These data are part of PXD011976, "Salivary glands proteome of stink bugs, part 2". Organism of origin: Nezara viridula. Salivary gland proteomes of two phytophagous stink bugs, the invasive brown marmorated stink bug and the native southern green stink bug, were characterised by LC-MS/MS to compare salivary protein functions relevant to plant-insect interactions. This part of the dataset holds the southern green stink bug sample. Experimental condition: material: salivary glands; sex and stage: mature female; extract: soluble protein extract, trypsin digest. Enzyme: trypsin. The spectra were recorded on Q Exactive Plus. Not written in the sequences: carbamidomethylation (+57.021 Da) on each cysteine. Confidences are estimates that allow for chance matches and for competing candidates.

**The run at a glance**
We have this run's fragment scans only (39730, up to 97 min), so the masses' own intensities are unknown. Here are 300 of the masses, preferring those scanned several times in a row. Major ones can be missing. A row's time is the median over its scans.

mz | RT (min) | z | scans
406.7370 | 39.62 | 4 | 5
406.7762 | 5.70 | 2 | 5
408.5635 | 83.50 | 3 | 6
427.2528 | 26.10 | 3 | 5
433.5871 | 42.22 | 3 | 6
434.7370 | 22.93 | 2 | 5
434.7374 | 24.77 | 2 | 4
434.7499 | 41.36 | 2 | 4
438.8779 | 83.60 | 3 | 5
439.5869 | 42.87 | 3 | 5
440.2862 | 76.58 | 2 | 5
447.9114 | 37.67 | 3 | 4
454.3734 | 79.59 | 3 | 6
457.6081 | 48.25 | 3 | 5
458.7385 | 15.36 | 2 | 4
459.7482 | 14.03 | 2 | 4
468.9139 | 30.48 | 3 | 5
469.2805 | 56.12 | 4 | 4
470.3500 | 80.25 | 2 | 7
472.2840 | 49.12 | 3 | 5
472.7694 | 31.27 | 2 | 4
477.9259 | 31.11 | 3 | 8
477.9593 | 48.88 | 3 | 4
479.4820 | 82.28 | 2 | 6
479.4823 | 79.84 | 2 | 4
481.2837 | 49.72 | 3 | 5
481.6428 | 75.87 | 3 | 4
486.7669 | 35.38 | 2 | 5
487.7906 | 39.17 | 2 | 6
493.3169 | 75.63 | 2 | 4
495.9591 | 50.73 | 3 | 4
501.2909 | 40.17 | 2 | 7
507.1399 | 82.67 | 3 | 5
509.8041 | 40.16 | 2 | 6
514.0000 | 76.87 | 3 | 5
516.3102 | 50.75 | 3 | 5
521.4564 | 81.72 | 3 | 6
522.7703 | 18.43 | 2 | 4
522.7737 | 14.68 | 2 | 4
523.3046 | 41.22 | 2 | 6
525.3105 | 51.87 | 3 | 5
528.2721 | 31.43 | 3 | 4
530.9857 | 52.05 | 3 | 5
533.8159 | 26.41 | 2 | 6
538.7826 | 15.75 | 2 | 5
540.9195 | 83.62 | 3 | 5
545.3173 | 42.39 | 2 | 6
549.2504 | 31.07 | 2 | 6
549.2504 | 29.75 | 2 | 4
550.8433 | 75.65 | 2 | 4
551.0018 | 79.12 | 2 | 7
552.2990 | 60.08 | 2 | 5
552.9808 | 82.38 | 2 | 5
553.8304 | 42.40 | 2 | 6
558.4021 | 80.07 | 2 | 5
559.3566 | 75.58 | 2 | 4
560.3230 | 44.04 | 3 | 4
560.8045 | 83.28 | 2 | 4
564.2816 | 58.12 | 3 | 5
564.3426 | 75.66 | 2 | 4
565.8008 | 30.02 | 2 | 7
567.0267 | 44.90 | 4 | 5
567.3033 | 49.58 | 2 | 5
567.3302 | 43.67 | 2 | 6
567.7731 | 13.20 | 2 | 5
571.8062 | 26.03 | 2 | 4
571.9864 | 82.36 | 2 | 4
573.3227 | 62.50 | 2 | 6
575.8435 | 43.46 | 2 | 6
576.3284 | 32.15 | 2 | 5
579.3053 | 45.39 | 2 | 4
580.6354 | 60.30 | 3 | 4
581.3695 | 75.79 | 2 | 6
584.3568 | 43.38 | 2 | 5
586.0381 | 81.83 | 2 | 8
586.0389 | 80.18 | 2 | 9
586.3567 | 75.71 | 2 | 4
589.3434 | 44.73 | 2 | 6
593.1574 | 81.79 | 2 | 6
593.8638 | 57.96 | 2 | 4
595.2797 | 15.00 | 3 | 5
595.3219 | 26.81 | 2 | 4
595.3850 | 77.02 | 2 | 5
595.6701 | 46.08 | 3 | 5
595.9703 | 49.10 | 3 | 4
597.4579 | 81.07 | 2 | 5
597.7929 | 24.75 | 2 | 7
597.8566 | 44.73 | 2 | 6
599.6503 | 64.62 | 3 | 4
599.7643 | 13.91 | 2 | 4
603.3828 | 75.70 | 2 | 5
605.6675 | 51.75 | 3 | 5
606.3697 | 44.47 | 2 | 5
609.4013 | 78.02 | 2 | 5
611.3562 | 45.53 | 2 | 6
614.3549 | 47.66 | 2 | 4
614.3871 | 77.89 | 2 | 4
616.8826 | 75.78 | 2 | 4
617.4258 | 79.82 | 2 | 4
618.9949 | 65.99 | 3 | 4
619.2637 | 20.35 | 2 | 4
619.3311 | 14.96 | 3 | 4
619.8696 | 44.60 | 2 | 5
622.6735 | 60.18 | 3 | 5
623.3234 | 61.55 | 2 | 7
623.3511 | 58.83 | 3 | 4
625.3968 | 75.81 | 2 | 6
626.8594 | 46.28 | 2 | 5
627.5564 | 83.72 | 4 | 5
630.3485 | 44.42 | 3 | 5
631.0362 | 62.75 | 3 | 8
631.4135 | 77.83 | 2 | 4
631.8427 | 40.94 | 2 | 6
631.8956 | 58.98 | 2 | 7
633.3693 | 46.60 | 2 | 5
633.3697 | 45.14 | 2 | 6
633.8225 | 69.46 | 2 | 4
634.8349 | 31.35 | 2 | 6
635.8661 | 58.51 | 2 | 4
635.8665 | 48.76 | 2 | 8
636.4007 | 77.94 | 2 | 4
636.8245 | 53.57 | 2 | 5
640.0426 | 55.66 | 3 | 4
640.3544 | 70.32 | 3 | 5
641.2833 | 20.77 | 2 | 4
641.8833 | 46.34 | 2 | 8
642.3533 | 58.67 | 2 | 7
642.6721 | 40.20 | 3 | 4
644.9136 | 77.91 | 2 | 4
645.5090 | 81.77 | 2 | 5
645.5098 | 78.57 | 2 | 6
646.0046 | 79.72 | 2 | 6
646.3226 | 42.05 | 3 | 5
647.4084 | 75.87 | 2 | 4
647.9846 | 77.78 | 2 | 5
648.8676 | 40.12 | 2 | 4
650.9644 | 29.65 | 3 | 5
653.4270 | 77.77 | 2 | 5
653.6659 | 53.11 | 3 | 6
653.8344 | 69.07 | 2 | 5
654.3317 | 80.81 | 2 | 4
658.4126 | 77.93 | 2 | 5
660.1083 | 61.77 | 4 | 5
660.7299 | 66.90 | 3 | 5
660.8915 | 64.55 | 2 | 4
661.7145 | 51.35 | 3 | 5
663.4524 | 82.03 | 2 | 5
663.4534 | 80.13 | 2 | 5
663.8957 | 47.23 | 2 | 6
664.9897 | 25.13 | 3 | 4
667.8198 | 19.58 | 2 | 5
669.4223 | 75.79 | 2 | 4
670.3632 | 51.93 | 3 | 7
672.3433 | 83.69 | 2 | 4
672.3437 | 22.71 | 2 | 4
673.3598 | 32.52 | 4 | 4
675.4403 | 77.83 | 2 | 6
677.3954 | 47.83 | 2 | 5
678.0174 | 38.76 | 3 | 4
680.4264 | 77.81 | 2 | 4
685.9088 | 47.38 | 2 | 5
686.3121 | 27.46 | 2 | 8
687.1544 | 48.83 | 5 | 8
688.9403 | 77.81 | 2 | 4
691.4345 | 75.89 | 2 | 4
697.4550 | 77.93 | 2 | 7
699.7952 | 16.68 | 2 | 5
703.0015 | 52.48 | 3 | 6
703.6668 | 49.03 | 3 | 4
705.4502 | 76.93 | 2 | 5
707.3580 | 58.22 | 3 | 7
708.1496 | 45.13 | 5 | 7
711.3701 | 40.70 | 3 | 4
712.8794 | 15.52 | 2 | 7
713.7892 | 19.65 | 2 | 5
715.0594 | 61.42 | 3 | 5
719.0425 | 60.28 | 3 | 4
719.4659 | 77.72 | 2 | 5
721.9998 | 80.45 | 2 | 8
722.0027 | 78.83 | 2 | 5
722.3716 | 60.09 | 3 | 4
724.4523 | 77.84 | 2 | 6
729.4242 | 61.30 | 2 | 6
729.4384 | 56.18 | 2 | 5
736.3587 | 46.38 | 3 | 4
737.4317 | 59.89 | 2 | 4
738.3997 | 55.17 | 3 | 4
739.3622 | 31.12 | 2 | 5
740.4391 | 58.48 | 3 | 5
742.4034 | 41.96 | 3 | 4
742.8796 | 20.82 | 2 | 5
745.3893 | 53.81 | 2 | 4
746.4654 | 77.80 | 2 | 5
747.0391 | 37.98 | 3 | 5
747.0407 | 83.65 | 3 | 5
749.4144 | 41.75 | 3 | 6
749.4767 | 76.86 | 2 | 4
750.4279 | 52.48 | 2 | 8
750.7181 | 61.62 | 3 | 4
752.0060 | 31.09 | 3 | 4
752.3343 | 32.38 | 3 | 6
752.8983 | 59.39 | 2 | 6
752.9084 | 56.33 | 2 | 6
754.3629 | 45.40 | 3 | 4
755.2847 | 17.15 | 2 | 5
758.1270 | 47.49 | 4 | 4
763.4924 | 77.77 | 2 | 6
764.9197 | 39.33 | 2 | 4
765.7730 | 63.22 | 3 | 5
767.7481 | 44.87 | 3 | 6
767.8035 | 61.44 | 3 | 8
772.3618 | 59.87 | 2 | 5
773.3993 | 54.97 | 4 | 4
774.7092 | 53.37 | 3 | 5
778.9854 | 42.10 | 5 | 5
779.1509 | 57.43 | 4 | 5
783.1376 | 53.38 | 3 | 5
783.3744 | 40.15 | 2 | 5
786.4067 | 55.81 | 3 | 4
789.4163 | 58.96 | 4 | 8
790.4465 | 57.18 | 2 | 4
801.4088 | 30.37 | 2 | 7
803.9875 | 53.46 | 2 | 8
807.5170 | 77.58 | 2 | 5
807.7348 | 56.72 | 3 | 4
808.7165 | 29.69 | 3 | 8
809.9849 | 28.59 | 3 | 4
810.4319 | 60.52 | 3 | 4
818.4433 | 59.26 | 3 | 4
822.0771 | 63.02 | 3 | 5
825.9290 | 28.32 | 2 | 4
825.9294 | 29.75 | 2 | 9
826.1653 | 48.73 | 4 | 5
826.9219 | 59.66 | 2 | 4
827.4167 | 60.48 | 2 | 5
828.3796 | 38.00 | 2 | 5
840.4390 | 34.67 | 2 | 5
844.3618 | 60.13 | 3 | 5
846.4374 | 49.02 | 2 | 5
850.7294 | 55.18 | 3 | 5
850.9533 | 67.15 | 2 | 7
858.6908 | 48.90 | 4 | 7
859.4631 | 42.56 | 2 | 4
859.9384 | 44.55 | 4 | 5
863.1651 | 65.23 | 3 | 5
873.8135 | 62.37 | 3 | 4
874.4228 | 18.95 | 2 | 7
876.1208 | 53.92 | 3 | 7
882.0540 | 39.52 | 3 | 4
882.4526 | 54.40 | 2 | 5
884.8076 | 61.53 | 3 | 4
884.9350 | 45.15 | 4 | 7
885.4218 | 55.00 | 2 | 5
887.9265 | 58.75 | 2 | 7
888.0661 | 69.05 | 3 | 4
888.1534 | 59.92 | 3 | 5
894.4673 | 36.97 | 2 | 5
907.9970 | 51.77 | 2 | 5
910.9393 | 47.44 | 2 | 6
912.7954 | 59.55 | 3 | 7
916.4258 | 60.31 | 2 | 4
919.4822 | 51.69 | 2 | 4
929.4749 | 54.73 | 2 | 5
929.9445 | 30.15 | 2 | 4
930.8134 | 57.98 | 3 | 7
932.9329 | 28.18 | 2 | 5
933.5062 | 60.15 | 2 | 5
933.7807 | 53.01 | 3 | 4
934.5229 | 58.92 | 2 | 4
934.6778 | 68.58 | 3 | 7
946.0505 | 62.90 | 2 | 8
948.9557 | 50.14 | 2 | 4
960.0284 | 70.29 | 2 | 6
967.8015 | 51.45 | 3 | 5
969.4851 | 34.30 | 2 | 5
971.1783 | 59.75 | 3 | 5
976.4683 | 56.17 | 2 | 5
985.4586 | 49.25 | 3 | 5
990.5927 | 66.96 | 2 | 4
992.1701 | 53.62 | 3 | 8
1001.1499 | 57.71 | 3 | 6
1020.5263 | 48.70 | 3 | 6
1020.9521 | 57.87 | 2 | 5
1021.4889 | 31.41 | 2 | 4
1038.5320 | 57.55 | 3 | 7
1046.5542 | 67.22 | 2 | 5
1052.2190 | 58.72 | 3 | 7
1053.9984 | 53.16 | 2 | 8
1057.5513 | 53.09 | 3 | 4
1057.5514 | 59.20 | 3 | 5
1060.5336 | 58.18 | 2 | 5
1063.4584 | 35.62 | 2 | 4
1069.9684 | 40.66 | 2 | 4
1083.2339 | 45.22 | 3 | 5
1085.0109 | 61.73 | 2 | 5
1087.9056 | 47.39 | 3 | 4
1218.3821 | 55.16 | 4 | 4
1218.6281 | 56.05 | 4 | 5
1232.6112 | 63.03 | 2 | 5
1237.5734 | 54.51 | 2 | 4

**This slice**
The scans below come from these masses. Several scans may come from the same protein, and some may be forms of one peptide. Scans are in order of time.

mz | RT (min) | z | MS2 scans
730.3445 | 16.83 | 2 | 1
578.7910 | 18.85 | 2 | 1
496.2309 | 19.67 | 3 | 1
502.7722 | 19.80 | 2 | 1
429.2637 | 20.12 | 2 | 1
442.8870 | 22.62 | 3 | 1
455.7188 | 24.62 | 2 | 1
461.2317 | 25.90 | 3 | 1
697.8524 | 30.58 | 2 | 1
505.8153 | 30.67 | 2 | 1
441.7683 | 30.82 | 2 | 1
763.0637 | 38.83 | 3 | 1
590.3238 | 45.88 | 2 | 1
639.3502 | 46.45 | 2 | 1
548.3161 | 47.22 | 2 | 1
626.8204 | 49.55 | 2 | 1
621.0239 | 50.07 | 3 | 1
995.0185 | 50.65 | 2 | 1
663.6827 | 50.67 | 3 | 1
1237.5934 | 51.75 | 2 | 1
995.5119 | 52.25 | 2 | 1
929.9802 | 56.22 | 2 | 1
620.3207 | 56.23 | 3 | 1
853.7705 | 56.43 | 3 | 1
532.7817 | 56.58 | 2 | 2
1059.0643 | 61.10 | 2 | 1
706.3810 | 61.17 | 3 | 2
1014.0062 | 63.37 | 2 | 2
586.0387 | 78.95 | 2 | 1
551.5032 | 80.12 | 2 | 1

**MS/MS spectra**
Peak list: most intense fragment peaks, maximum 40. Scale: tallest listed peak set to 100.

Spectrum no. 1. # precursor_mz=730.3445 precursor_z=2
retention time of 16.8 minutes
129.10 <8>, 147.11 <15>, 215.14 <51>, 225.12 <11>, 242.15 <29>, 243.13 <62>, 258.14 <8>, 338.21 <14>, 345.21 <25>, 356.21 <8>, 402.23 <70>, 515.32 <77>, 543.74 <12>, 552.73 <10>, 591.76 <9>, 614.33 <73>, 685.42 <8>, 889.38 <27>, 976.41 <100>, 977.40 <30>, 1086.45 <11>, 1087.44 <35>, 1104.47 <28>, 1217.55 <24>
Peak annotations:
y1 +K 147.11
y5 614.33
y7 +CD 889.38
y8 +S 976.41
y9 +Q 1104.47
y9++ 552.73
y10 +I 1217.55
b2 +EL 243.13
b3 +I 356.21
y1-H2O 129.10
y2-NH3 258.14
y9-H2O 1086.45
y9-NH3 1087.44
y9-H2O++ 543.74
b2-H2O 225.12
b3-H2O 338.21
a2 215.14
internal-IQ 242.15
Candidates, best first: {"ELIQSCDPNQQK": "almost certain, 99%"}

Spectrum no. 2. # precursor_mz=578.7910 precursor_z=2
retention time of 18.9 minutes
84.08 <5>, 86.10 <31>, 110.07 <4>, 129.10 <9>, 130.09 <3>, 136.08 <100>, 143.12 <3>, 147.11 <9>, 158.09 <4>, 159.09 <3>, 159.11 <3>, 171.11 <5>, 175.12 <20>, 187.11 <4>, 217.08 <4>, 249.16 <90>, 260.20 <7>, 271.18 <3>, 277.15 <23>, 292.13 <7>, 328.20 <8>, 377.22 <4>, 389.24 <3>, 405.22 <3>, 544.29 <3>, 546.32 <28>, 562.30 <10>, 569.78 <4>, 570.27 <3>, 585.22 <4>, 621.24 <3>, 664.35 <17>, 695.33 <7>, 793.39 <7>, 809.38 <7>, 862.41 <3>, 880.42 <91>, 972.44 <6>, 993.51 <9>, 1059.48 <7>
Peak annotations:
y1 +K 147.11
y2 +I 260.20
y3 +E 389.24
y6 +SST 664.35
y7 +E 793.39
y8 +S 880.42
y9 +L 993.51
b2 +YL 277.15
y1-H2O 129.10
y1-NH3 130.09
y8-H2O 862.41
a2 249.16
precursor-H2O++ 569.78
precursor-NH3++ 570.27
internal-SE 217.08
imm K-NH3 84.08
imm L/I 86.10
imm Y 136.08
Candidates, best first: {"YLSESSTEIK": "almost certain, 99%"}

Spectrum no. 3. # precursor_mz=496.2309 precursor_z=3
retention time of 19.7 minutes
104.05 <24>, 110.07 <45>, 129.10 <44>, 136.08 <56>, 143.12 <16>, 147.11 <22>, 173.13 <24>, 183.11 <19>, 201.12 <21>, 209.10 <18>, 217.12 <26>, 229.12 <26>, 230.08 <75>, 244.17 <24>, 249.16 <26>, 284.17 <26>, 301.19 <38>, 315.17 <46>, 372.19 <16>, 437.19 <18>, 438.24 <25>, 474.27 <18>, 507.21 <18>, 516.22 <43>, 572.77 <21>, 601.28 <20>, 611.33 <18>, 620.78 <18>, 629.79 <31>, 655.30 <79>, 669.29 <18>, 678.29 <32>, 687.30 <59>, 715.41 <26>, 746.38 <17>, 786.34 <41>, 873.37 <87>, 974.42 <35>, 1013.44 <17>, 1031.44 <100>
Peak annotations:
y1 +K 147.11
y2 +P 244.17
y3 +G 301.19
y4 +H 438.24
y6 +GC 655.30
y7 +M 786.34
y8 +S 873.37
y8++ 437.19
y9 +T 974.42
y10 +G 1031.44
y10++ 516.22
y11++ +L 572.77
y12++ +G 601.28
y13++ +G 629.79
y14++ +N(+0.98) 687.30
b2 +LN(+0.98) 229.12
y1-H2O 129.10
y10-H2O++ 507.21
y13-H2O++ 620.78
y14-H2O++ 678.29
a2 201.12
internal-N(+0.98)GG 230.08
imm M 104.05
imm H 110.07
Candidates, best first: {"LN(+0.98)GGLGTSMGCHGPK": "almost certain, 99%"}

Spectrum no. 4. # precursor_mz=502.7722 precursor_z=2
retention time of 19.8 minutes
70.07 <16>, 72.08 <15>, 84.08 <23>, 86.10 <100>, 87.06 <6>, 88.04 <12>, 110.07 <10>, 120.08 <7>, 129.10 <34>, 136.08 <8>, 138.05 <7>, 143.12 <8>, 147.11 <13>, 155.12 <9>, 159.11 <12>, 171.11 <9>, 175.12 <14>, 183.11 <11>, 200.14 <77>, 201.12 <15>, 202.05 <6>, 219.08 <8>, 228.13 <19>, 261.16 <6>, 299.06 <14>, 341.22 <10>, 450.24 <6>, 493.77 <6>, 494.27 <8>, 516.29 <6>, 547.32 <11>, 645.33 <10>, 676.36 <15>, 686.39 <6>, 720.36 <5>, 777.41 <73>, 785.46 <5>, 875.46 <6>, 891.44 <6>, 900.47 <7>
Peak annotations:
y1 +R 175.12
y5 547.32
y6 +E 676.36
y7 +T 777.41
b2 +NI 228.13
a1 87.06
a2 200.14
precursor-H2O++ 493.77
internal-LS-H2O 183.11
internal-LS 201.12
imm L/I 86.10
Candidates, best first: {"NITETALSR": "more likely than not, 75%"}

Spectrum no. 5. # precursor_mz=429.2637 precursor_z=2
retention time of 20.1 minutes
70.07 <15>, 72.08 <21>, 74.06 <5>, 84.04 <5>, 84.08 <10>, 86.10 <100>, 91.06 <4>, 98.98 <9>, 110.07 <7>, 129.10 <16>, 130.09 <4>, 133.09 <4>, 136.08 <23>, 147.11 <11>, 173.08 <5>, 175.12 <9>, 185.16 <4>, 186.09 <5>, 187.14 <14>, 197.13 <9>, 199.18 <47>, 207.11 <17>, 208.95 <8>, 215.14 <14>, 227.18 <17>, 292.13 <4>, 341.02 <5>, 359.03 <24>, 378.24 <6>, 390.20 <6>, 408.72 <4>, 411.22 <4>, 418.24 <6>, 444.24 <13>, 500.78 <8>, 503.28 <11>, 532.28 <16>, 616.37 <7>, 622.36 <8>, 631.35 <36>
Peak annotations:
y1 +R 175.12
y4 +SVG 418.24
y5 +N 532.28
y6 +V 631.35
b2 +LI 227.18
a2 199.18
imm V 72.08
imm L/I 86.10
Candidates, best first: {"LIVNSVGR": "more likely than not, 75%"}

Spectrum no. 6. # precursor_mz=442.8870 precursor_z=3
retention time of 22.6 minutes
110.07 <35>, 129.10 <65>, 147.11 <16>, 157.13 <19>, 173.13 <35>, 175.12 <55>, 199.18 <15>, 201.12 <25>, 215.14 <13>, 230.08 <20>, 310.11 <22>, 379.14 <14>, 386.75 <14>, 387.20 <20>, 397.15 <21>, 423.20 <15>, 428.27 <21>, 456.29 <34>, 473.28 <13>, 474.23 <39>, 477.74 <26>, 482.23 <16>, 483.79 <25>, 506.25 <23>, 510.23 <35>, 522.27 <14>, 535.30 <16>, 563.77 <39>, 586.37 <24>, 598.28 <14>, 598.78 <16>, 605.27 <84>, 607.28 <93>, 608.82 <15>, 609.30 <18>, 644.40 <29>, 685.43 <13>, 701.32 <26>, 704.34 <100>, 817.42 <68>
Peak annotations:
y1 +R 175.12
y3 +PD 387.20
y4 +S 474.23
y5 +M 605.27
y6 +V 704.34
y7 +L 817.42
y8++ +H 477.74
y9++ +G 506.25
y10++ +N(+0.98) 563.77
y11++ +S 607.28
b2 +LS 201.12
b5 +N(+0.98)GH 510.23
y11-H2O++ 598.28
a2 173.13
a5 482.23
internal-N(+0.98)GH 310.11
internal-SN(+0.98)GH 397.15
internal-N(+0.98)GHL 423.20
imm H 110.07
y11-H2O++ isotope 598.78
Candidates, best first: {"LSN(+0.98)GHLVMSPDR": "almost certain, 99%"}

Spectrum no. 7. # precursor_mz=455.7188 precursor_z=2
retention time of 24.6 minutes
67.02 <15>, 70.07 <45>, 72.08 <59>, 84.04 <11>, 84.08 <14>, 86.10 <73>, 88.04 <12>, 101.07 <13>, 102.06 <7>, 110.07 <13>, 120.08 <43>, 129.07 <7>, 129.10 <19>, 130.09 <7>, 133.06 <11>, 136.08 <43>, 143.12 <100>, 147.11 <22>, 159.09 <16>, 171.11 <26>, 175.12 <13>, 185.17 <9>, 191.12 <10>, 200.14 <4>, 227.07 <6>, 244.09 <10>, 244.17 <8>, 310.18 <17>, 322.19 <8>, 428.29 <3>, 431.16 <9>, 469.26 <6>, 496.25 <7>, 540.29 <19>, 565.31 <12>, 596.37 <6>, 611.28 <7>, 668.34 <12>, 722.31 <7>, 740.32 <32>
Peak annotations:
y1 +K 147.11
y2 +Y 310.18
y3 +W 496.25
y4 +D 611.28
y5 +E 740.32
b2 +AV 171.11
y1-H2O 129.10
y1-NH3 130.09
y5-H2O 722.31
a2 143.12
internal-EDW 431.16
imm V 72.08
imm E-H2O 84.04
imm K-NH3 84.08
imm D 88.04
imm E 102.06
imm Y 136.08
imm W 159.09
Candidates, best first: {"AVEDWYK": "highly likely, 90%"}

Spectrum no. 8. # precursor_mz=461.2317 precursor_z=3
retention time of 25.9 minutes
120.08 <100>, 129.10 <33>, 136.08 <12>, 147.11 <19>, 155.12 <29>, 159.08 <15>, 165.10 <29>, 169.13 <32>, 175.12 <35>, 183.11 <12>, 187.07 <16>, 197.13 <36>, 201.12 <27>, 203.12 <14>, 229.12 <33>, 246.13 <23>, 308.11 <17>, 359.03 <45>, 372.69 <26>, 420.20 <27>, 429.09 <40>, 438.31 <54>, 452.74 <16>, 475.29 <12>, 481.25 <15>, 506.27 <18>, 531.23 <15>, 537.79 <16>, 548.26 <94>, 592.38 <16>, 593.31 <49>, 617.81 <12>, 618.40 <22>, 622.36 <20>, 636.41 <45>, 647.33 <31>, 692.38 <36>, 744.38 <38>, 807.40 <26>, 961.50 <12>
Peak annotations:
y1 +K 147.11
y8++ 452.74
y9 +G 961.50
y9++ 481.25
y10++ +L 537.79
y11++ +C 617.81
b2 +FC 308.11
y1-H2O 129.10
imm F 120.08
Candidates, best first: {"FCLGSLDKGEQK": "highly likely, 85%"}
Likely co-fragmented peptide: KPVIPTPVQMNR (3+), giving y1 175.12, y3 420.20, b4 438.31, y4 548.26, b6 636.41, y5 647.33, y6 744.38

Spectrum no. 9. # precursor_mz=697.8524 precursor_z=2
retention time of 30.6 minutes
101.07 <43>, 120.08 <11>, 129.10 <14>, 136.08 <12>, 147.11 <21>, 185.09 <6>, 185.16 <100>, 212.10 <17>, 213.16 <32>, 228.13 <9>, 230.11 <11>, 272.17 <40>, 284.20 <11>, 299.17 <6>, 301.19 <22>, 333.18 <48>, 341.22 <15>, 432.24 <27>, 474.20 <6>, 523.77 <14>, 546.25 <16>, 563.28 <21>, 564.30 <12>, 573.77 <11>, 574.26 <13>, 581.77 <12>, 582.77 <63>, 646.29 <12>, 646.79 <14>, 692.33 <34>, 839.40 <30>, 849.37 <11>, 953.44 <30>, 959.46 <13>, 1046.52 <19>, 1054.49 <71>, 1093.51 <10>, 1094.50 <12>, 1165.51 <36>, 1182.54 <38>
Peak annotations:
y1 +K 147.11
y3 +GE 333.18
y4 +V 432.24
y5 +M 563.28
y6 +E 692.33
y7 +F 839.40
y8 +N 953.44
y9 +T 1054.49
y10 +Q 1182.54
b2 +LV 213.16
b3 +Q 341.22
y1-H2O 129.10
y5-NH3 546.25
y10-NH3 1165.51
y10-H2O++ 582.77
a2 185.16
internal-QT-H2O 212.10
internal-VQ 228.13
internal-QT 230.11
imm Q 101.07
imm F 120.08
Candidates, best first: {"LVQTNFEMVGEK": "almost certain, 99%"}

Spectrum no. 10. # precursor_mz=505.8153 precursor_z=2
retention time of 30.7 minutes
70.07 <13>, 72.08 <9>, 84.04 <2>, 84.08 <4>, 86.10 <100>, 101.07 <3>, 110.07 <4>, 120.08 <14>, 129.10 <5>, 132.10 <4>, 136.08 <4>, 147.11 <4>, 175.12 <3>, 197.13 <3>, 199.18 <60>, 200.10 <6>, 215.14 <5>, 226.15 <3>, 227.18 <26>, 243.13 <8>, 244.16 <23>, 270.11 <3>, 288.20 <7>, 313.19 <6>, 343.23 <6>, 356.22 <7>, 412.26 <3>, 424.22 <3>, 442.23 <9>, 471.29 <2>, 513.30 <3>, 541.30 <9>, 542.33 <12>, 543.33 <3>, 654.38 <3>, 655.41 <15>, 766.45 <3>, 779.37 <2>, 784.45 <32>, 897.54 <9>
Peak annotations:
y1 +K 147.11
y2 +P 244.16
y3 +V 343.23
y4 +Q 471.29
y5 +A 542.33
y6 +I 655.41
y7 +E 784.45
y8 +L 897.54
b2 +IL 227.18
b3 +E 356.22
y1-H2O 129.10
y2-H2O 226.15
y7-H2O 766.45
a2 199.18
internal-VP 197.13
internal-AQ 200.10
internal-LE-CO 215.14
internal-LE 243.13
internal-IAQ 313.19
internal-IAQV 412.26
internal-EIAQ 442.23
imm P 70.07
imm V 72.08
imm E-H2O 84.04
imm K-NH3 84.08
imm L/I 86.10
imm Q 101.07
Candidates, best first: {"ILEIAQVPK": "almost certain, 99%"}

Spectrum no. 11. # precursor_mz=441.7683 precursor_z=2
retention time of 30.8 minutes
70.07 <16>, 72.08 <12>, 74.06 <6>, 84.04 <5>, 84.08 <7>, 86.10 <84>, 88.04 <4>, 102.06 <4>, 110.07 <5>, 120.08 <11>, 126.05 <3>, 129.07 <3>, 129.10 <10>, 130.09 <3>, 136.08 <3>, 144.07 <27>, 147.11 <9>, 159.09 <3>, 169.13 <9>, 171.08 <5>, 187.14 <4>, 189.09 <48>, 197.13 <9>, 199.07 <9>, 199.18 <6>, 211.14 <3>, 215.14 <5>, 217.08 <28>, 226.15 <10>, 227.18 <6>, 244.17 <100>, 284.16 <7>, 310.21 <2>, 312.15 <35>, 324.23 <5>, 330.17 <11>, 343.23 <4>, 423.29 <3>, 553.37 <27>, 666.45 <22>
Peak annotations:
y1 +K 147.11
y2 +P 244.17
y3 +V 343.23
y5 +LP 553.37
y6 +L 666.45
b2 +DT 217.08
b3 +L 330.17
y1-H2O 129.10
y1-NH3 130.09
y2-H2O 226.15
b2-H2O 199.07
b3-H2O 312.15
a1 88.04
a2 189.09
internal-PV-CO 169.13
internal-TL-CO 187.14
internal-PV 197.13
internal-LL-CO 199.18
internal-LP 211.14
internal-TL 215.14
internal-LL 227.18
internal-LPV 310.21
internal-LLP 324.23
internal-LLPV 423.29
imm P 70.07
imm V 72.08
imm T 74.06
imm K-NH3 84.08
imm L/I 86.10
Candidates, best first: {"DTLLPVPK": "almost certain, 99%"}

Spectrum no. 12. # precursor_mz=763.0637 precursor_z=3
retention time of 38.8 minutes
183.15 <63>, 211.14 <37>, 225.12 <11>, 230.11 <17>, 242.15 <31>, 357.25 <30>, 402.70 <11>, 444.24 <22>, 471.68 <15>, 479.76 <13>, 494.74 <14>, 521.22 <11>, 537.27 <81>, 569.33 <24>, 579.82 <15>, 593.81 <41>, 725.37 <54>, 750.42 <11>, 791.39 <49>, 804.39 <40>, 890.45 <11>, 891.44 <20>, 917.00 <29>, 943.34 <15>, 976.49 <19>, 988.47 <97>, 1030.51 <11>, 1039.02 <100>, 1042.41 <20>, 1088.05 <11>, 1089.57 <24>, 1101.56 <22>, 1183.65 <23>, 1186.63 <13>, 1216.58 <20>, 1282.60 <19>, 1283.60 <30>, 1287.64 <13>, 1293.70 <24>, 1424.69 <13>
Peak annotations:
y7 804.39
y7++ 402.70
y9 +PS 988.47
y9++ 494.74
y10 +L 1101.56
y11 +D 1216.58
y12 +A 1287.64
y13 +H 1424.69
y19++ 1039.02
y20+++ +P 725.37
b2 +LP 211.14
b11 1186.63
b11++ 593.81
y19-NH3++ 1030.51
a2 183.15
internal-LQ 242.15
Candidates, best first: {"LPPNSILQHADLPSPSMENVK": "highly likely, 90%"}

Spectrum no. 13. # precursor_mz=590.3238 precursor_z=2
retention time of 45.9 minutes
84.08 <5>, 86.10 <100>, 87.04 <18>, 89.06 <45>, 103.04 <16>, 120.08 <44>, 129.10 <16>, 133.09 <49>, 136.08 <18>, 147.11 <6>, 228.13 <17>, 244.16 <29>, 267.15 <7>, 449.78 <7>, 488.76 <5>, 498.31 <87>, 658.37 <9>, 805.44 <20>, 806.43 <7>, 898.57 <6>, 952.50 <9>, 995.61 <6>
Peak annotations:
y1 +K 147.11
y2 +P 244.16
y6 658.37
y7 +F 805.44
y8 +F 952.50
b3 +GGI 228.13
y1-H2O 129.10
imm K-NH3 84.08
imm L/I 86.10
imm F 120.08
Candidates, best first: {"GGIFFVDSIPK": "about even, 45%", "GGIFFVDSLPK": "about even, 45%"}
I/L variants: identical fragment masses.

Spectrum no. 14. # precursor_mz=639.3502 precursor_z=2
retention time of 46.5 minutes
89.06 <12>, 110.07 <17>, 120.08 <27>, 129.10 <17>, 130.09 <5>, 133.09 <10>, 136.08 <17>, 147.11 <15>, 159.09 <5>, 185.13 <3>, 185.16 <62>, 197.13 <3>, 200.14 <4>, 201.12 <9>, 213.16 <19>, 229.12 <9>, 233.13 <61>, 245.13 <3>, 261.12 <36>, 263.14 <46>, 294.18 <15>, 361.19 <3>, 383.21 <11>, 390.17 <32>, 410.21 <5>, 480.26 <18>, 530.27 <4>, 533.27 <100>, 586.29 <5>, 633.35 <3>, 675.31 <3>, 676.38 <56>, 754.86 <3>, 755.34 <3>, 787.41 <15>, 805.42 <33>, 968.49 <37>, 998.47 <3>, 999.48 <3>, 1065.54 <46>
Peak annotations:
y1 +K 147.11
y2 +F 294.18
y3 +W 480.26
y5 +PV 676.38
y6 +E 805.42
y7 +Y 968.49
y8 +P 1065.54
y8++ 533.27
b2 +IV 213.16
y1-H2O 129.10
y1-NH3 130.09
y6-H2O 787.41
a2 185.16
internal-VP 197.13
internal-PY-CO 233.13
internal-PY 261.12
internal-PVW 383.21
internal-PYE 390.17
internal-PVWF 530.27
internal-PYEPV 586.29
imm F 120.08
imm Y 136.08
imm W 159.09
Candidates, best first: {"IVPYEPVWFK": "almost certain, 99%"}

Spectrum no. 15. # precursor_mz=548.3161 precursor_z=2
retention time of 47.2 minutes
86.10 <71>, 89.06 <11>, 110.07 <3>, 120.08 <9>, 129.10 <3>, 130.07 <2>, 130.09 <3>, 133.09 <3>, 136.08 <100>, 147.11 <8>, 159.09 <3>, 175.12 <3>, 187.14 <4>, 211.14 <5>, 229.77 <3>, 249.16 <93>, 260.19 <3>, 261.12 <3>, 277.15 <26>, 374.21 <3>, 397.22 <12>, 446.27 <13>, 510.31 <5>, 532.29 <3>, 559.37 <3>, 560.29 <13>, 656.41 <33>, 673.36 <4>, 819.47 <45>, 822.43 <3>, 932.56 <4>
Peak annotations:
y1 +K 147.11
y2 +I 260.19
y3 +W 446.27
y5 +PL 656.41
y6 +Y 819.47
y7 +I 932.56
b2 +YI 277.15
y1-H2O 129.10
y1-NH3 130.09
a2 249.16
internal-PL 211.14
internal-YP 261.12
internal-IYP 374.21
internal-PLW 397.22
internal-PLWI 510.31
internal-YPLW 560.29
imm L/I 86.10
imm Y 136.08
imm W 159.09
Candidates, best first: {"YIYPLWIK": "almost certain, 99%"}

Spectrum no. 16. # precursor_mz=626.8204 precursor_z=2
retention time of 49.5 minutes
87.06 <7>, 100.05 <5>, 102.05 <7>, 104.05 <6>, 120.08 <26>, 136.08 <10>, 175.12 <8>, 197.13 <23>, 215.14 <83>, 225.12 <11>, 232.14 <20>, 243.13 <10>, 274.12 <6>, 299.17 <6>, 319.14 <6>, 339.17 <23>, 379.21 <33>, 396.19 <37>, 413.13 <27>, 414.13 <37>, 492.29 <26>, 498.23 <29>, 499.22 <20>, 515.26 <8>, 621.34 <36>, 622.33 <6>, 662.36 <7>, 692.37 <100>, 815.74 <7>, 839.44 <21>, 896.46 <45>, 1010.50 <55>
Peak annotations:
y1 +R 175.12
y2 +G 232.14
y3 +F 379.21
y4 +L 492.29
y5 +E 621.34
y6 +A 692.37
y7 +F 839.44
y8 +G 896.46
y9 +N 1010.50
b2 +EL 243.13
b2-H2O 225.12
b3-H2O 339.17
b4-H2O 396.19
a1 102.05
a2 215.14
internal-NGF 319.14
imm N 87.06
imm F 120.08
Candidates, best first: {"ELNGFAELFGR": "almost certain, 99%"}

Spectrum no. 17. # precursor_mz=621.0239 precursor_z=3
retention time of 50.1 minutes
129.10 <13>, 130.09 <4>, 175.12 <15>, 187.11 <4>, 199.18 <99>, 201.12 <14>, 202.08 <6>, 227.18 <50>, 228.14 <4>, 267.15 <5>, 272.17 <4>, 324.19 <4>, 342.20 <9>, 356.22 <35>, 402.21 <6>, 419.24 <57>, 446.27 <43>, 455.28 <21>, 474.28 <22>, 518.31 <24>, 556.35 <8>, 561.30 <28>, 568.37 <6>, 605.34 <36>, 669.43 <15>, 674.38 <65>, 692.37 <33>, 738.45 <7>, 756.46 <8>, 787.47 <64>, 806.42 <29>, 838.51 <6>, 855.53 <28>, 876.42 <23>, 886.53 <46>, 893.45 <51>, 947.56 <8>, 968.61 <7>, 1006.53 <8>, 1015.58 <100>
Peak annotations: no assignments
Candidates, best first: no peptide assigned

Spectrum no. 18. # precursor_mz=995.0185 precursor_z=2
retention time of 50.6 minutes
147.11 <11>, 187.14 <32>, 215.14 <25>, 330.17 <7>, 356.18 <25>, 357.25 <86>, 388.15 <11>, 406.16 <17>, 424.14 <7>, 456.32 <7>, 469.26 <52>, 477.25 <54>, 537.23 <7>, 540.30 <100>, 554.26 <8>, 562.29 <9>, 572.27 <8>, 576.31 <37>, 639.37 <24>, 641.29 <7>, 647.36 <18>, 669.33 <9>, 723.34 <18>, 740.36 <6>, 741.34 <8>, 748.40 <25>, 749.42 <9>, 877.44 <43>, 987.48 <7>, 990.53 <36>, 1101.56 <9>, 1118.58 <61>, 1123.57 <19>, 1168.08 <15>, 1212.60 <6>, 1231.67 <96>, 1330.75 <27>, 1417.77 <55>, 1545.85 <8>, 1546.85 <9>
Peak annotations:
y1 +K 147.11
y5 477.25
y6 +V 576.31
y7 +A 647.36
y8 +T 748.40
y9 +E 877.44
y10 +L 990.53
y11 +Q 1118.58
y12 +I 1231.67
y13 +V 1330.75
y14 +S 1417.77
y16 +GA 1545.85
b2 +TL 215.14
b3 +D 330.17
b6 +NGA 572.27
y11-NH3 1101.56
b6-H2O 554.26
b7-H2O 641.29
b8-H2O 740.36
b8-NH3 741.34
a2 187.14
y16 isotope 1546.85
Candidates, best first: {"TLDNGASVIQLETAVGAAMK": "almost certain, 99%"}

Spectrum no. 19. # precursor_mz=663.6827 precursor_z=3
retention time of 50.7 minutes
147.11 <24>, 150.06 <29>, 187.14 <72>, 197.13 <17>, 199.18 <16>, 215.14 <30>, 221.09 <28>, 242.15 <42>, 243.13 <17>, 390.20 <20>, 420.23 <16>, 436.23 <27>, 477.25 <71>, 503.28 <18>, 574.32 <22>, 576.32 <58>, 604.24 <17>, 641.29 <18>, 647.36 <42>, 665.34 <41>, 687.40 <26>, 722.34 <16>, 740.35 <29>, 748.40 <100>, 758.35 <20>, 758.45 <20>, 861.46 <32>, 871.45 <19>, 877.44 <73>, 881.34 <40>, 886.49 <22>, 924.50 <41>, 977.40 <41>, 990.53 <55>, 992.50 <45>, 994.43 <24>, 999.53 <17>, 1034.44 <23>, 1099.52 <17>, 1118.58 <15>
Same neutral mass as scan 18, at another charge and at about the same time. The peaks in common include that scan's y1, y5, y6, y7, y8, y9, y10 and y11.
Peak annotations:
y1 +K 147.11
y4 +AAM 420.23
y5 +G 477.25
y6 +V 576.32
y7 +A 647.36
y8 +T 748.40
y9 +E 877.44
y10 +L 990.53
y11 +Q 1118.58
b2 +TL 215.14
b9 871.45
b2-H2O 197.13
b7-H2O 641.29
b8-H2O 740.35
a2 187.14
internal-IQ 242.15
internal-LE 243.13
Candidates, best first: {"TLDNGASVIQLETAVGAAMK": "almost certain, 99%"}

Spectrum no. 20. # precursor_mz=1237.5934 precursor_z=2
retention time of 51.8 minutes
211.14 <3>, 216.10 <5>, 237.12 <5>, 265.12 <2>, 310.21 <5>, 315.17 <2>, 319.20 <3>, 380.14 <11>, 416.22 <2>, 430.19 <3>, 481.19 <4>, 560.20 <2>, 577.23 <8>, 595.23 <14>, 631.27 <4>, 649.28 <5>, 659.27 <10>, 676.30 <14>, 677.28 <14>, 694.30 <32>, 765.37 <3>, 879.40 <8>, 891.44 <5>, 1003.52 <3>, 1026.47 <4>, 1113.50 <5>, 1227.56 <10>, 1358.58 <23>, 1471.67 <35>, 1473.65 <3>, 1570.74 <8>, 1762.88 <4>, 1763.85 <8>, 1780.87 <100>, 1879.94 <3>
Peak annotations:
y3 +TAK 319.20
y7 765.37
y8 +N 879.40
y9 +F 1026.47
y10 +S 1113.50
y11 +N 1227.56
y12 +M 1358.58
y13 +L 1471.67
y14 +V 1570.74
y16 +PL 1780.87
y17 +V 1879.94
b2 +TY 265.12
b3 +D 380.14
b4 +T 481.19
b5 +N 595.23
b6 +V 694.30
y16-H2O 1762.88
y16-NH3 1763.85
b5-H2O 577.23
b6-H2O 676.30
b6-NH3 677.28
a2 237.12
internal-PL 211.14
internal-TN 216.10
internal-VPL 310.21
internal-TNV 315.17
internal-DTNV 430.19
Candidates, best first: {"TYDTNVPLVLMNSFNTSEETAK": "almost certain, 99%"}

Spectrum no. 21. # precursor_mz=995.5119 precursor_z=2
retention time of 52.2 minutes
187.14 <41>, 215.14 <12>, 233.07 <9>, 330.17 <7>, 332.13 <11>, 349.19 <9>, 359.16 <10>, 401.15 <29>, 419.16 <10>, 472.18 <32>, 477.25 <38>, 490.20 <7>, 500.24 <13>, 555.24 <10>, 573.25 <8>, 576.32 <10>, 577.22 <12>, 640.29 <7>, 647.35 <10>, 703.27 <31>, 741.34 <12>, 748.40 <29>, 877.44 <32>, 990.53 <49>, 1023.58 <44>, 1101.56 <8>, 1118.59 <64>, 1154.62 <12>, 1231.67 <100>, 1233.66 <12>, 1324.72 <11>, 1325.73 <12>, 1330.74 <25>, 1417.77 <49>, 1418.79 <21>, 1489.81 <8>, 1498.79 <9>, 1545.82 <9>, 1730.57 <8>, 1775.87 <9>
Relative to scan 19, the neutral mass is about 0.98 Da heavier. Recurring here: scan 19's b2, y5, y6, y7, y8, y9, y10 and y11.
Peak annotations:
y3 +AMK 349.19
y5 +GA 477.25
y6 +V 576.32
y7 +A 647.35
y8 +T 748.40
y9 +E 877.44
y10 +L 990.53
y11 +Q 1118.59
y12 +I 1231.67
y13 +V 1330.74
y14 +S 1417.77
y16 +GA 1545.82
y18 +DN(+0.98) 1775.87
b2 +TL 215.14
b3 +D 330.17
b6 +N(+0.98)GA 573.25
y11-NH3 1101.56
b6-H2O 555.24
b8-H2O 741.34
a2 187.14
Candidates, best first: {"TLDN(+0.98)GASVIQLETAVGAAMK": "almost certain, 98%"}

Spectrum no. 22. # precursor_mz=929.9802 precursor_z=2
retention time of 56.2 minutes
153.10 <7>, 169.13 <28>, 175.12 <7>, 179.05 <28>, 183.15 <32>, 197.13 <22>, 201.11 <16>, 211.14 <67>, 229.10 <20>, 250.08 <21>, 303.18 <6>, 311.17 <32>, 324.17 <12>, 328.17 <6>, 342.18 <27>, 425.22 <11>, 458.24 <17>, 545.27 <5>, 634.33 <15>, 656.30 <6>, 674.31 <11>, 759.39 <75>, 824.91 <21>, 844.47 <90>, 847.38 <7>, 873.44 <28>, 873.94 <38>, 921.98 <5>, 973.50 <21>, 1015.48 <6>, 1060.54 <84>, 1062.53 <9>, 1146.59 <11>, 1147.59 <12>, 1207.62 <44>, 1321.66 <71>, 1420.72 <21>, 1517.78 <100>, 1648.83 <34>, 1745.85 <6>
Peak annotations:
y1 +R 175.12
y2 +Q 303.18
y5 +SML 634.33
y7 +PL 844.47
y8 +E 973.50
y9 +S 1060.54
y10 +F 1207.62
y11 +N 1321.66
y12 +V 1420.72
y13 +P 1517.78
y13++ 759.39
y14 +M 1648.83
y14++ 824.91
y15 +P 1745.85
y15++ 873.44
b2 +IP 211.14
b3 +M 342.18
b9 1015.48
b3-H2O 324.17
a2 183.15
internal-PV-CO 169.13
internal-PV 197.13
internal-PM-CO 201.11
internal-PM 229.10
internal-PVN 311.17
internal-MPV 328.17
internal-PMPV 425.22
internal-PVNF 458.24
internal-PVNFS 545.27
internal-PVNFSE 674.31
Candidates, best first: {"IPMPVNFSEPLSMLQR": "almost certain, 99%"}

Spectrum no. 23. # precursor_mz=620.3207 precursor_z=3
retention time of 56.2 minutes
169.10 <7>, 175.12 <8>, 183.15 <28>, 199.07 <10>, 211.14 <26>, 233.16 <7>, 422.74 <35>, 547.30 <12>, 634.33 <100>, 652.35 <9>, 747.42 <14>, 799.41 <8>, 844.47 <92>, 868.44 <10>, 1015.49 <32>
The same neutral mass as scan 22, at another charge and at about the same time. Recurring here: scan 22's b2, b9, y1, y5 and y7.
Peak annotations:
y1 +R 175.12
y4 +MLQ 547.30
y5 +S 634.33
y6 +L 747.42
y7 +P 844.47
y7++ 422.74
b2 +IP 211.14
b6 652.35
b7 +F 799.41
b9 +SE 1015.49
b8-H2O 868.44
a2 183.15
Candidates, best first: {"IPMPVNFSEPLSMLQR": "almost certain, 99%"}

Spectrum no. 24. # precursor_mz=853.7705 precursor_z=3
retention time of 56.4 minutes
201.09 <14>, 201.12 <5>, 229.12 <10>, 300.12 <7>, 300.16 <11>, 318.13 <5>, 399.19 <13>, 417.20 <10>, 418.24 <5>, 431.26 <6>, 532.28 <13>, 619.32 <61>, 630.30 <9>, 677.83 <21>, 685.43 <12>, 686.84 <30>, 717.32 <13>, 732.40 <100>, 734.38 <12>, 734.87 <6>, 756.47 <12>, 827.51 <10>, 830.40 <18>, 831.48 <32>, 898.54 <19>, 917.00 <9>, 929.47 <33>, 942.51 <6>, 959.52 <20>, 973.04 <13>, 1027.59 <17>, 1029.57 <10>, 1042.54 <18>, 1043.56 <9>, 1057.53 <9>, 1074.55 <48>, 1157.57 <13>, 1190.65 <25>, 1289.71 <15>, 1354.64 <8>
Peak annotations:
y4 418.24
y5 +N 532.28
y6 +S 619.32
y7 +I 732.40
y8 +V 831.48
y9 +Q 959.52
y10 +D 1074.55
b6 717.32
b7 +I 830.40
b8 +V 929.47
b9 +L 1042.54
b10 +D 1157.57
y9-NH3 942.51
y10-NH3 1057.53
internal-IS 201.12
internal-DI 229.12
Candidates, best first: {"IPNYNDIVLDNTLDQVISNSGVR": "almost certain, 99%"}

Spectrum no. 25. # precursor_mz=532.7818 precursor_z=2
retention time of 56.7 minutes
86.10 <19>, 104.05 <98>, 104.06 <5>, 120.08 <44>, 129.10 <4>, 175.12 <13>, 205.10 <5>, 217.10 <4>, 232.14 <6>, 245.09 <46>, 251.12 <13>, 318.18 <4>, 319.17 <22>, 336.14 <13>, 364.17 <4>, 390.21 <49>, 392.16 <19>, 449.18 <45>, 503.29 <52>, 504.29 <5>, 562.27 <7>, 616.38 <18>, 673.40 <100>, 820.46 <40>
Peak annotations:
y1 +R 175.12
y2 +G 232.14
y3 +S 319.17
y4 +A 390.21
y5 +L 503.29
y6 +L 616.38
y7 +G 673.40
y8 +F 820.46
b2 +(+42.01)-AM 245.09
b3 +F 392.16
b4 +G 449.18
b5 +L 562.27
a2 217.10
a3 364.17
internal-FG 205.10
internal-FGL 318.18
internal-MFG 336.14
imm L/I 86.10
imm M 104.05
imm F 120.08
Candidates, best first: {"(+42.01)-AMFGLLASGR": "almost certain, 99%"}

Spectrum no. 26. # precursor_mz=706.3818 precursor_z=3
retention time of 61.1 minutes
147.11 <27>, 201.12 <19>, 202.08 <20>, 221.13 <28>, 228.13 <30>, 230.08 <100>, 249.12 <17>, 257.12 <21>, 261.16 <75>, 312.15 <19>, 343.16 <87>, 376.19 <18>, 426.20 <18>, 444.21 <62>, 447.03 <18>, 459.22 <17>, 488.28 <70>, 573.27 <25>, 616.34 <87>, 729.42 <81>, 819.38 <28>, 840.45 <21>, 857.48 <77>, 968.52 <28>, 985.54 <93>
Peak annotations:
y1 +K 147.11
y2 +N 261.16
y4 +NL 488.28
y5 +Q 616.34
y6 +I 729.42
y7 +Q 857.48
y8 +Q 985.54
b2 +ND 230.08
b3 +L 343.16
b4 +T 444.21
b7 +FLD 819.38
y7-NH3 840.45
y8-NH3 968.52
b4-H2O 426.20
b5-H2O 573.27
a2 202.08
internal-TV 201.12
internal-TF-CO 221.13
internal-VQ 228.13
internal-TF 249.12
internal-QQ 257.12
internal-FLD 376.19
Candidates, best first: {"NDLTFLDLTVQQIQNLNK": "almost certain, 99%"}

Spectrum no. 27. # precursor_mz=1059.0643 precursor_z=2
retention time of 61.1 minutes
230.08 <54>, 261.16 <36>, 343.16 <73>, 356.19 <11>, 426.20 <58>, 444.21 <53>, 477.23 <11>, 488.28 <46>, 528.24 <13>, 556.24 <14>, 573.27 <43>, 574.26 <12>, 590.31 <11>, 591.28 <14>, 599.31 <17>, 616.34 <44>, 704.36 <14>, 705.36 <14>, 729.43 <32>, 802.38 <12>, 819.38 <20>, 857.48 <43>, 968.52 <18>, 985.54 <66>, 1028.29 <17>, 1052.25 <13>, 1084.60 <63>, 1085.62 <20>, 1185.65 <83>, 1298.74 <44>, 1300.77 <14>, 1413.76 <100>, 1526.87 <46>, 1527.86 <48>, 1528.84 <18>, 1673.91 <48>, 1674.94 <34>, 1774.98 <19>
Same neutral mass as scan 26, at another charge and at about the same time. Shared peaks include scan 26's b4, b7, y2, y4, y5, y6, y7 and y8.
Peak annotations:
y2 +NK 261.16
y4 +NL 488.28
y5 +Q 616.34
y6 +I 729.43
y7 +Q 857.48
y8 +Q 985.54
y9 +V 1084.60
y10 +T 1185.65
y11 +L 1298.74
y12 +D 1413.76
y13 +L 1526.87
y14 +F 1673.91
y15 +T 1774.98
b2 +ND 230.08
b3 +L 343.16
b4 +T 444.21
b5 +F 591.28
b6 +L 704.36
b7 +D 819.38
y5-NH3 599.31
y8-NH3 968.52
b4-H2O 426.20
b5-H2O 573.27
b5-NH3 574.26
b7-NH3 802.38
internal-VQQ 356.19
internal-DLTF 477.23
y13 isotope 1527.86
Candidates, best first: {"NDLTFLDLTVQQIQNLNK": "almost certain, 99%"}

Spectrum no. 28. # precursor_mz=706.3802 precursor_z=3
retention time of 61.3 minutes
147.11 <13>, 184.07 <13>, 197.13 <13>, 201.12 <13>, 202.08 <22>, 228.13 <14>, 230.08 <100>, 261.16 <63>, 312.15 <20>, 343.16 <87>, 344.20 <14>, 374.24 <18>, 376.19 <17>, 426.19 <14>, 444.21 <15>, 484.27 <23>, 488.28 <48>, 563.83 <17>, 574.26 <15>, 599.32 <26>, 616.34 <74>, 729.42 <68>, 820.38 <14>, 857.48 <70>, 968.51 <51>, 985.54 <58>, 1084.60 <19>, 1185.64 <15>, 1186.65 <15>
Same neutral mass as scan 27, at another charge and at about the same time. Recurring here: that scan's y2, y4, y5, y6, y7, y8, y9 and y10.
Peak annotations:
y1 +K 147.11
y2 +N 261.16
y3 +L 374.24
y4 +N 488.28
y5 +Q 616.34
y6 +I 729.42
y7 +Q 857.48
y8 +Q 985.54
y9 +V 1084.60
y10 +T 1185.64
b2 +ND 230.08
b3 +L 343.16
b4 +T 444.21
y5-NH3 599.32
y8-NH3 968.51
b4-H2O 426.19
b5-NH3 574.26
a2 202.08
internal-TV 201.12
internal-VQ 228.13
internal-FLD 376.19
y10 isotope 1186.65
Candidates, best first: {"NDLTFLDLTVQQIQNLNK": "almost certain, 99%"}

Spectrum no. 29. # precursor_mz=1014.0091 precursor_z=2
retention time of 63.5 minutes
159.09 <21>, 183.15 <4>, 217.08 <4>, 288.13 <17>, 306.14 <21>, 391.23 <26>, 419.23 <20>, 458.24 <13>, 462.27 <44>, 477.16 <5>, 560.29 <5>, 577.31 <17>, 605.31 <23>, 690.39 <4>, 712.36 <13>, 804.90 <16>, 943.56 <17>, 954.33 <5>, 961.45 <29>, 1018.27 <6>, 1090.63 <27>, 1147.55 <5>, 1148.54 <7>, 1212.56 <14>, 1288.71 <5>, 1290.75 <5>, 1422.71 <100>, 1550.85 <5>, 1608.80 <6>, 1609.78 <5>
Peak annotations:
y4 462.27
y6 +LD 690.39
y10 1212.56
y12 +PI 1422.71
y13 +W 1608.80
y13++ 804.90
b3 +FTG 306.14
b4 +L 419.23
b5 +W 605.31
b3-H2O 288.13
a4 391.23
a5 577.31
internal-TGLW 458.24
imm W 159.09
Candidates, best first: {"FTGLWPICNTFLDPAFK": "highly likely, 90%"}
Likely co-fragmented peptide: MESEMETVFPILLCSLK (2+), giving b4 477.16, y8 943.56, y9 1090.63, y11 1290.75

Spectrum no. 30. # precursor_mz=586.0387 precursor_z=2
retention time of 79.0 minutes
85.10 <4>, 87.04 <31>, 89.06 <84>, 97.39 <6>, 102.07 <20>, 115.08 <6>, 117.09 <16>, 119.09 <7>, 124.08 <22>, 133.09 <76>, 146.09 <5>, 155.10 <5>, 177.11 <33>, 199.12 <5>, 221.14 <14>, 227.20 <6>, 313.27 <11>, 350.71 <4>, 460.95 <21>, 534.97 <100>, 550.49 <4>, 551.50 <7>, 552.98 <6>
Peak annotations: no assignments
Candidates, best first: no peptide assigned

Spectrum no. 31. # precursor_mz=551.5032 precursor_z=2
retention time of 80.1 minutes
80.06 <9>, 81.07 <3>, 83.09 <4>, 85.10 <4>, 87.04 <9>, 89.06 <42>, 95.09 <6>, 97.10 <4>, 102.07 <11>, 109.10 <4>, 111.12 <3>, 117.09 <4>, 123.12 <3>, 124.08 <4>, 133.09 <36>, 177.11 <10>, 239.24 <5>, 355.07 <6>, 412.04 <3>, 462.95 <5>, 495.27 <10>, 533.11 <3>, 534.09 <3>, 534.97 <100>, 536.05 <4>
Peak annotations: no assignments
Candidates, best first: no reliable match

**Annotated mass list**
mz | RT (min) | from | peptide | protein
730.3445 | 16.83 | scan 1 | ELIQSCDPNQQK | E3 ubiquitin-protein ligase listerin (A0A9P0HU82)
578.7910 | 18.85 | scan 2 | YLSESSTEIK | UTP--glucose-1-phosphate uridylyltransferase (A0A9P0MTU6)
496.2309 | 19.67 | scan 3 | LN(+0.98)GGLGTSMGCHGPK | UTP--glucose-1-phosphate uridylyltransferase (A0A9P0MTU6)
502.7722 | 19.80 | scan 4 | NITETALSR (uncertain) | E3 ubiquitin-protein ligase listerin (A0A9P0HU82), if the peptide is right
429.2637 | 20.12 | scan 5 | LIVNSVGR (uncertain) | E3 ubiquitin-protein ligase listerin (A0A9P0HU82), if the peptide is right
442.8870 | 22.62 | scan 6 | LSN(+0.98)GHLVMSPDR | UTP--glucose-1-phosphate uridylyltransferase (A0A9P0MTU6)
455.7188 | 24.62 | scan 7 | AVEDWYK | Hikeshi-like domain-containing protein (A0A9P0DYL7)
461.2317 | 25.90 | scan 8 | FCLGSLDKGEQK | UTP--glucose-1-phosphate uridylyltransferase (A0A9P0MTU6)
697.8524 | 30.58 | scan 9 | LVQTNFEMVGEK | Hikeshi-like domain-containing protein (A0A9P0DYL7)
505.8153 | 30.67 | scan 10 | ILEIAQVPK | UTP--glucose-1-phosphate uridylyltransferase (A0A9P0MTU6)
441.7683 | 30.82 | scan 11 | DTLLPVPK | UTP--glucose-1-phosphate uridylyltransferase (A0A9P0MTU6)
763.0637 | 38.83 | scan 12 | LPPNSILQHADLPSPSMENVK | UTP--glucose-1-phosphate uridylyltransferase (A0A9P0MTU6)
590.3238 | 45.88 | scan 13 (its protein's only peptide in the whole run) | GGIFFVDSIPK (I or L uncertain) | Uncharacterized protein (A0A9P0H6N3) (rests on one peptide)
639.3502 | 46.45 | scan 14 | IVPYEPVWFK | PH domain-containing protein (A0A9P0H416)
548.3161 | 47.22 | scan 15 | YIYPLWIK | E3 ubiquitin-protein ligase listerin (A0A9P0HU82)
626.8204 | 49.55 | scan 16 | ELNGFAELFGR | UTP--glucose-1-phosphate uridylyltransferase (A0A9P0MTU6)
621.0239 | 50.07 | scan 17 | unlabelled | -
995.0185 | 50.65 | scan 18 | TLDNGASVIQLETAVGAAMK | UTP--glucose-1-phosphate uridylyltransferase (A0A9P0MTU6)
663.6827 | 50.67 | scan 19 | TLDNGASVIQLETAVGAAMK | UTP--glucose-1-phosphate uridylyltransferase (A0A9P0MTU6)
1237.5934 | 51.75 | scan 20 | TYDTNVPLVLMNSFNTSEETAK | UTP--glucose-1-phosphate uridylyltransferase (A0A9P0MTU6)
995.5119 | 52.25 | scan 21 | TLDN(+0.98)GASVIQLETAVGAAMK | UTP--glucose-1-phosphate uridylyltransferase (A0A9P0MTU6)
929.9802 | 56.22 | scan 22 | IPMPVNFSEPLSMLQR | PH domain-containing protein (A0A9P0H416)
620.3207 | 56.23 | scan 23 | IPMPVNFSEPLSMLQR | PH domain-containing protein (A0A9P0H416)
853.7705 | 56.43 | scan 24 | IPNYNDIVLDNTLDQVISNSGVR | UDP-glucuronosyltransferase (A0A9P0HJA0)
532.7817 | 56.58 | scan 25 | (+42.01)-AMFGLLASGR | Hikeshi-like domain-containing protein (A0A9P0DYL7)
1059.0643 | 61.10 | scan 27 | NDLTFLDLTVQQIQNLNK | UTP--glucose-1-phosphate uridylyltransferase (A0A9P0MTU6)
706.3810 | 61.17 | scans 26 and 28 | NDLTFLDLTVQQIQNLNK | UTP--glucose-1-phosphate uridylyltransferase (A0A9P0MTU6)
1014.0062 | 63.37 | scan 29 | FTGLWPICNTFLDPAFK | UDP-glucuronosyltransferase (A0A9P0HJA0)
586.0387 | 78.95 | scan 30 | unlabelled | -
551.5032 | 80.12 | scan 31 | unlabelled | -

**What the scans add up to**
- Scans 1 and 15: 2 peptides of E3 ubiquitin-protein ligase listerin (NEZAVI_LOCUS15395, A0A9P0HU82). These scans cover residues 1035-1046 and 1410-1417 of its 1672 residues. Scans 4 and 5 may belong here too.
- Scans 2, 3, 6, 8, 10, 11, 12, 16, 18, 19, 20, 21, 26, 27 and 28: 11 peptides of UTP--glucose-1-phosphate uridylyltransferase (NEZAVI_LOCUS11781, A0A9P0MTU6). These scans cover residues 14-25, 70-90, 97-117, 128-142, 149-188, 214-221, 316-324, 370-389 and 423-434 of its 521 residues.
- Scans 7, 9 and 25: 3 peptides of Hikeshi-like domain-containing protein (NEZAVI_LOCUS1661, A0A9P0DYL7). These scans cover residues 2-23 and 178-184 of its 200 residues.
- Scans 14, 22 and 23: 2 peptides of PH domain-containing protein (NEZAVI_LOCUS4276, A0A9P0H416). These scans cover residues 378-393 and 697-706 of its 740 residues.
- Scans 24 and 29: 2 peptides of UDP-glucuronosyltransferase (NEZAVI_LOCUS11699, A0A9P0HJA0). These scans cover residues 62-84 and 95-111 of its 525 residues.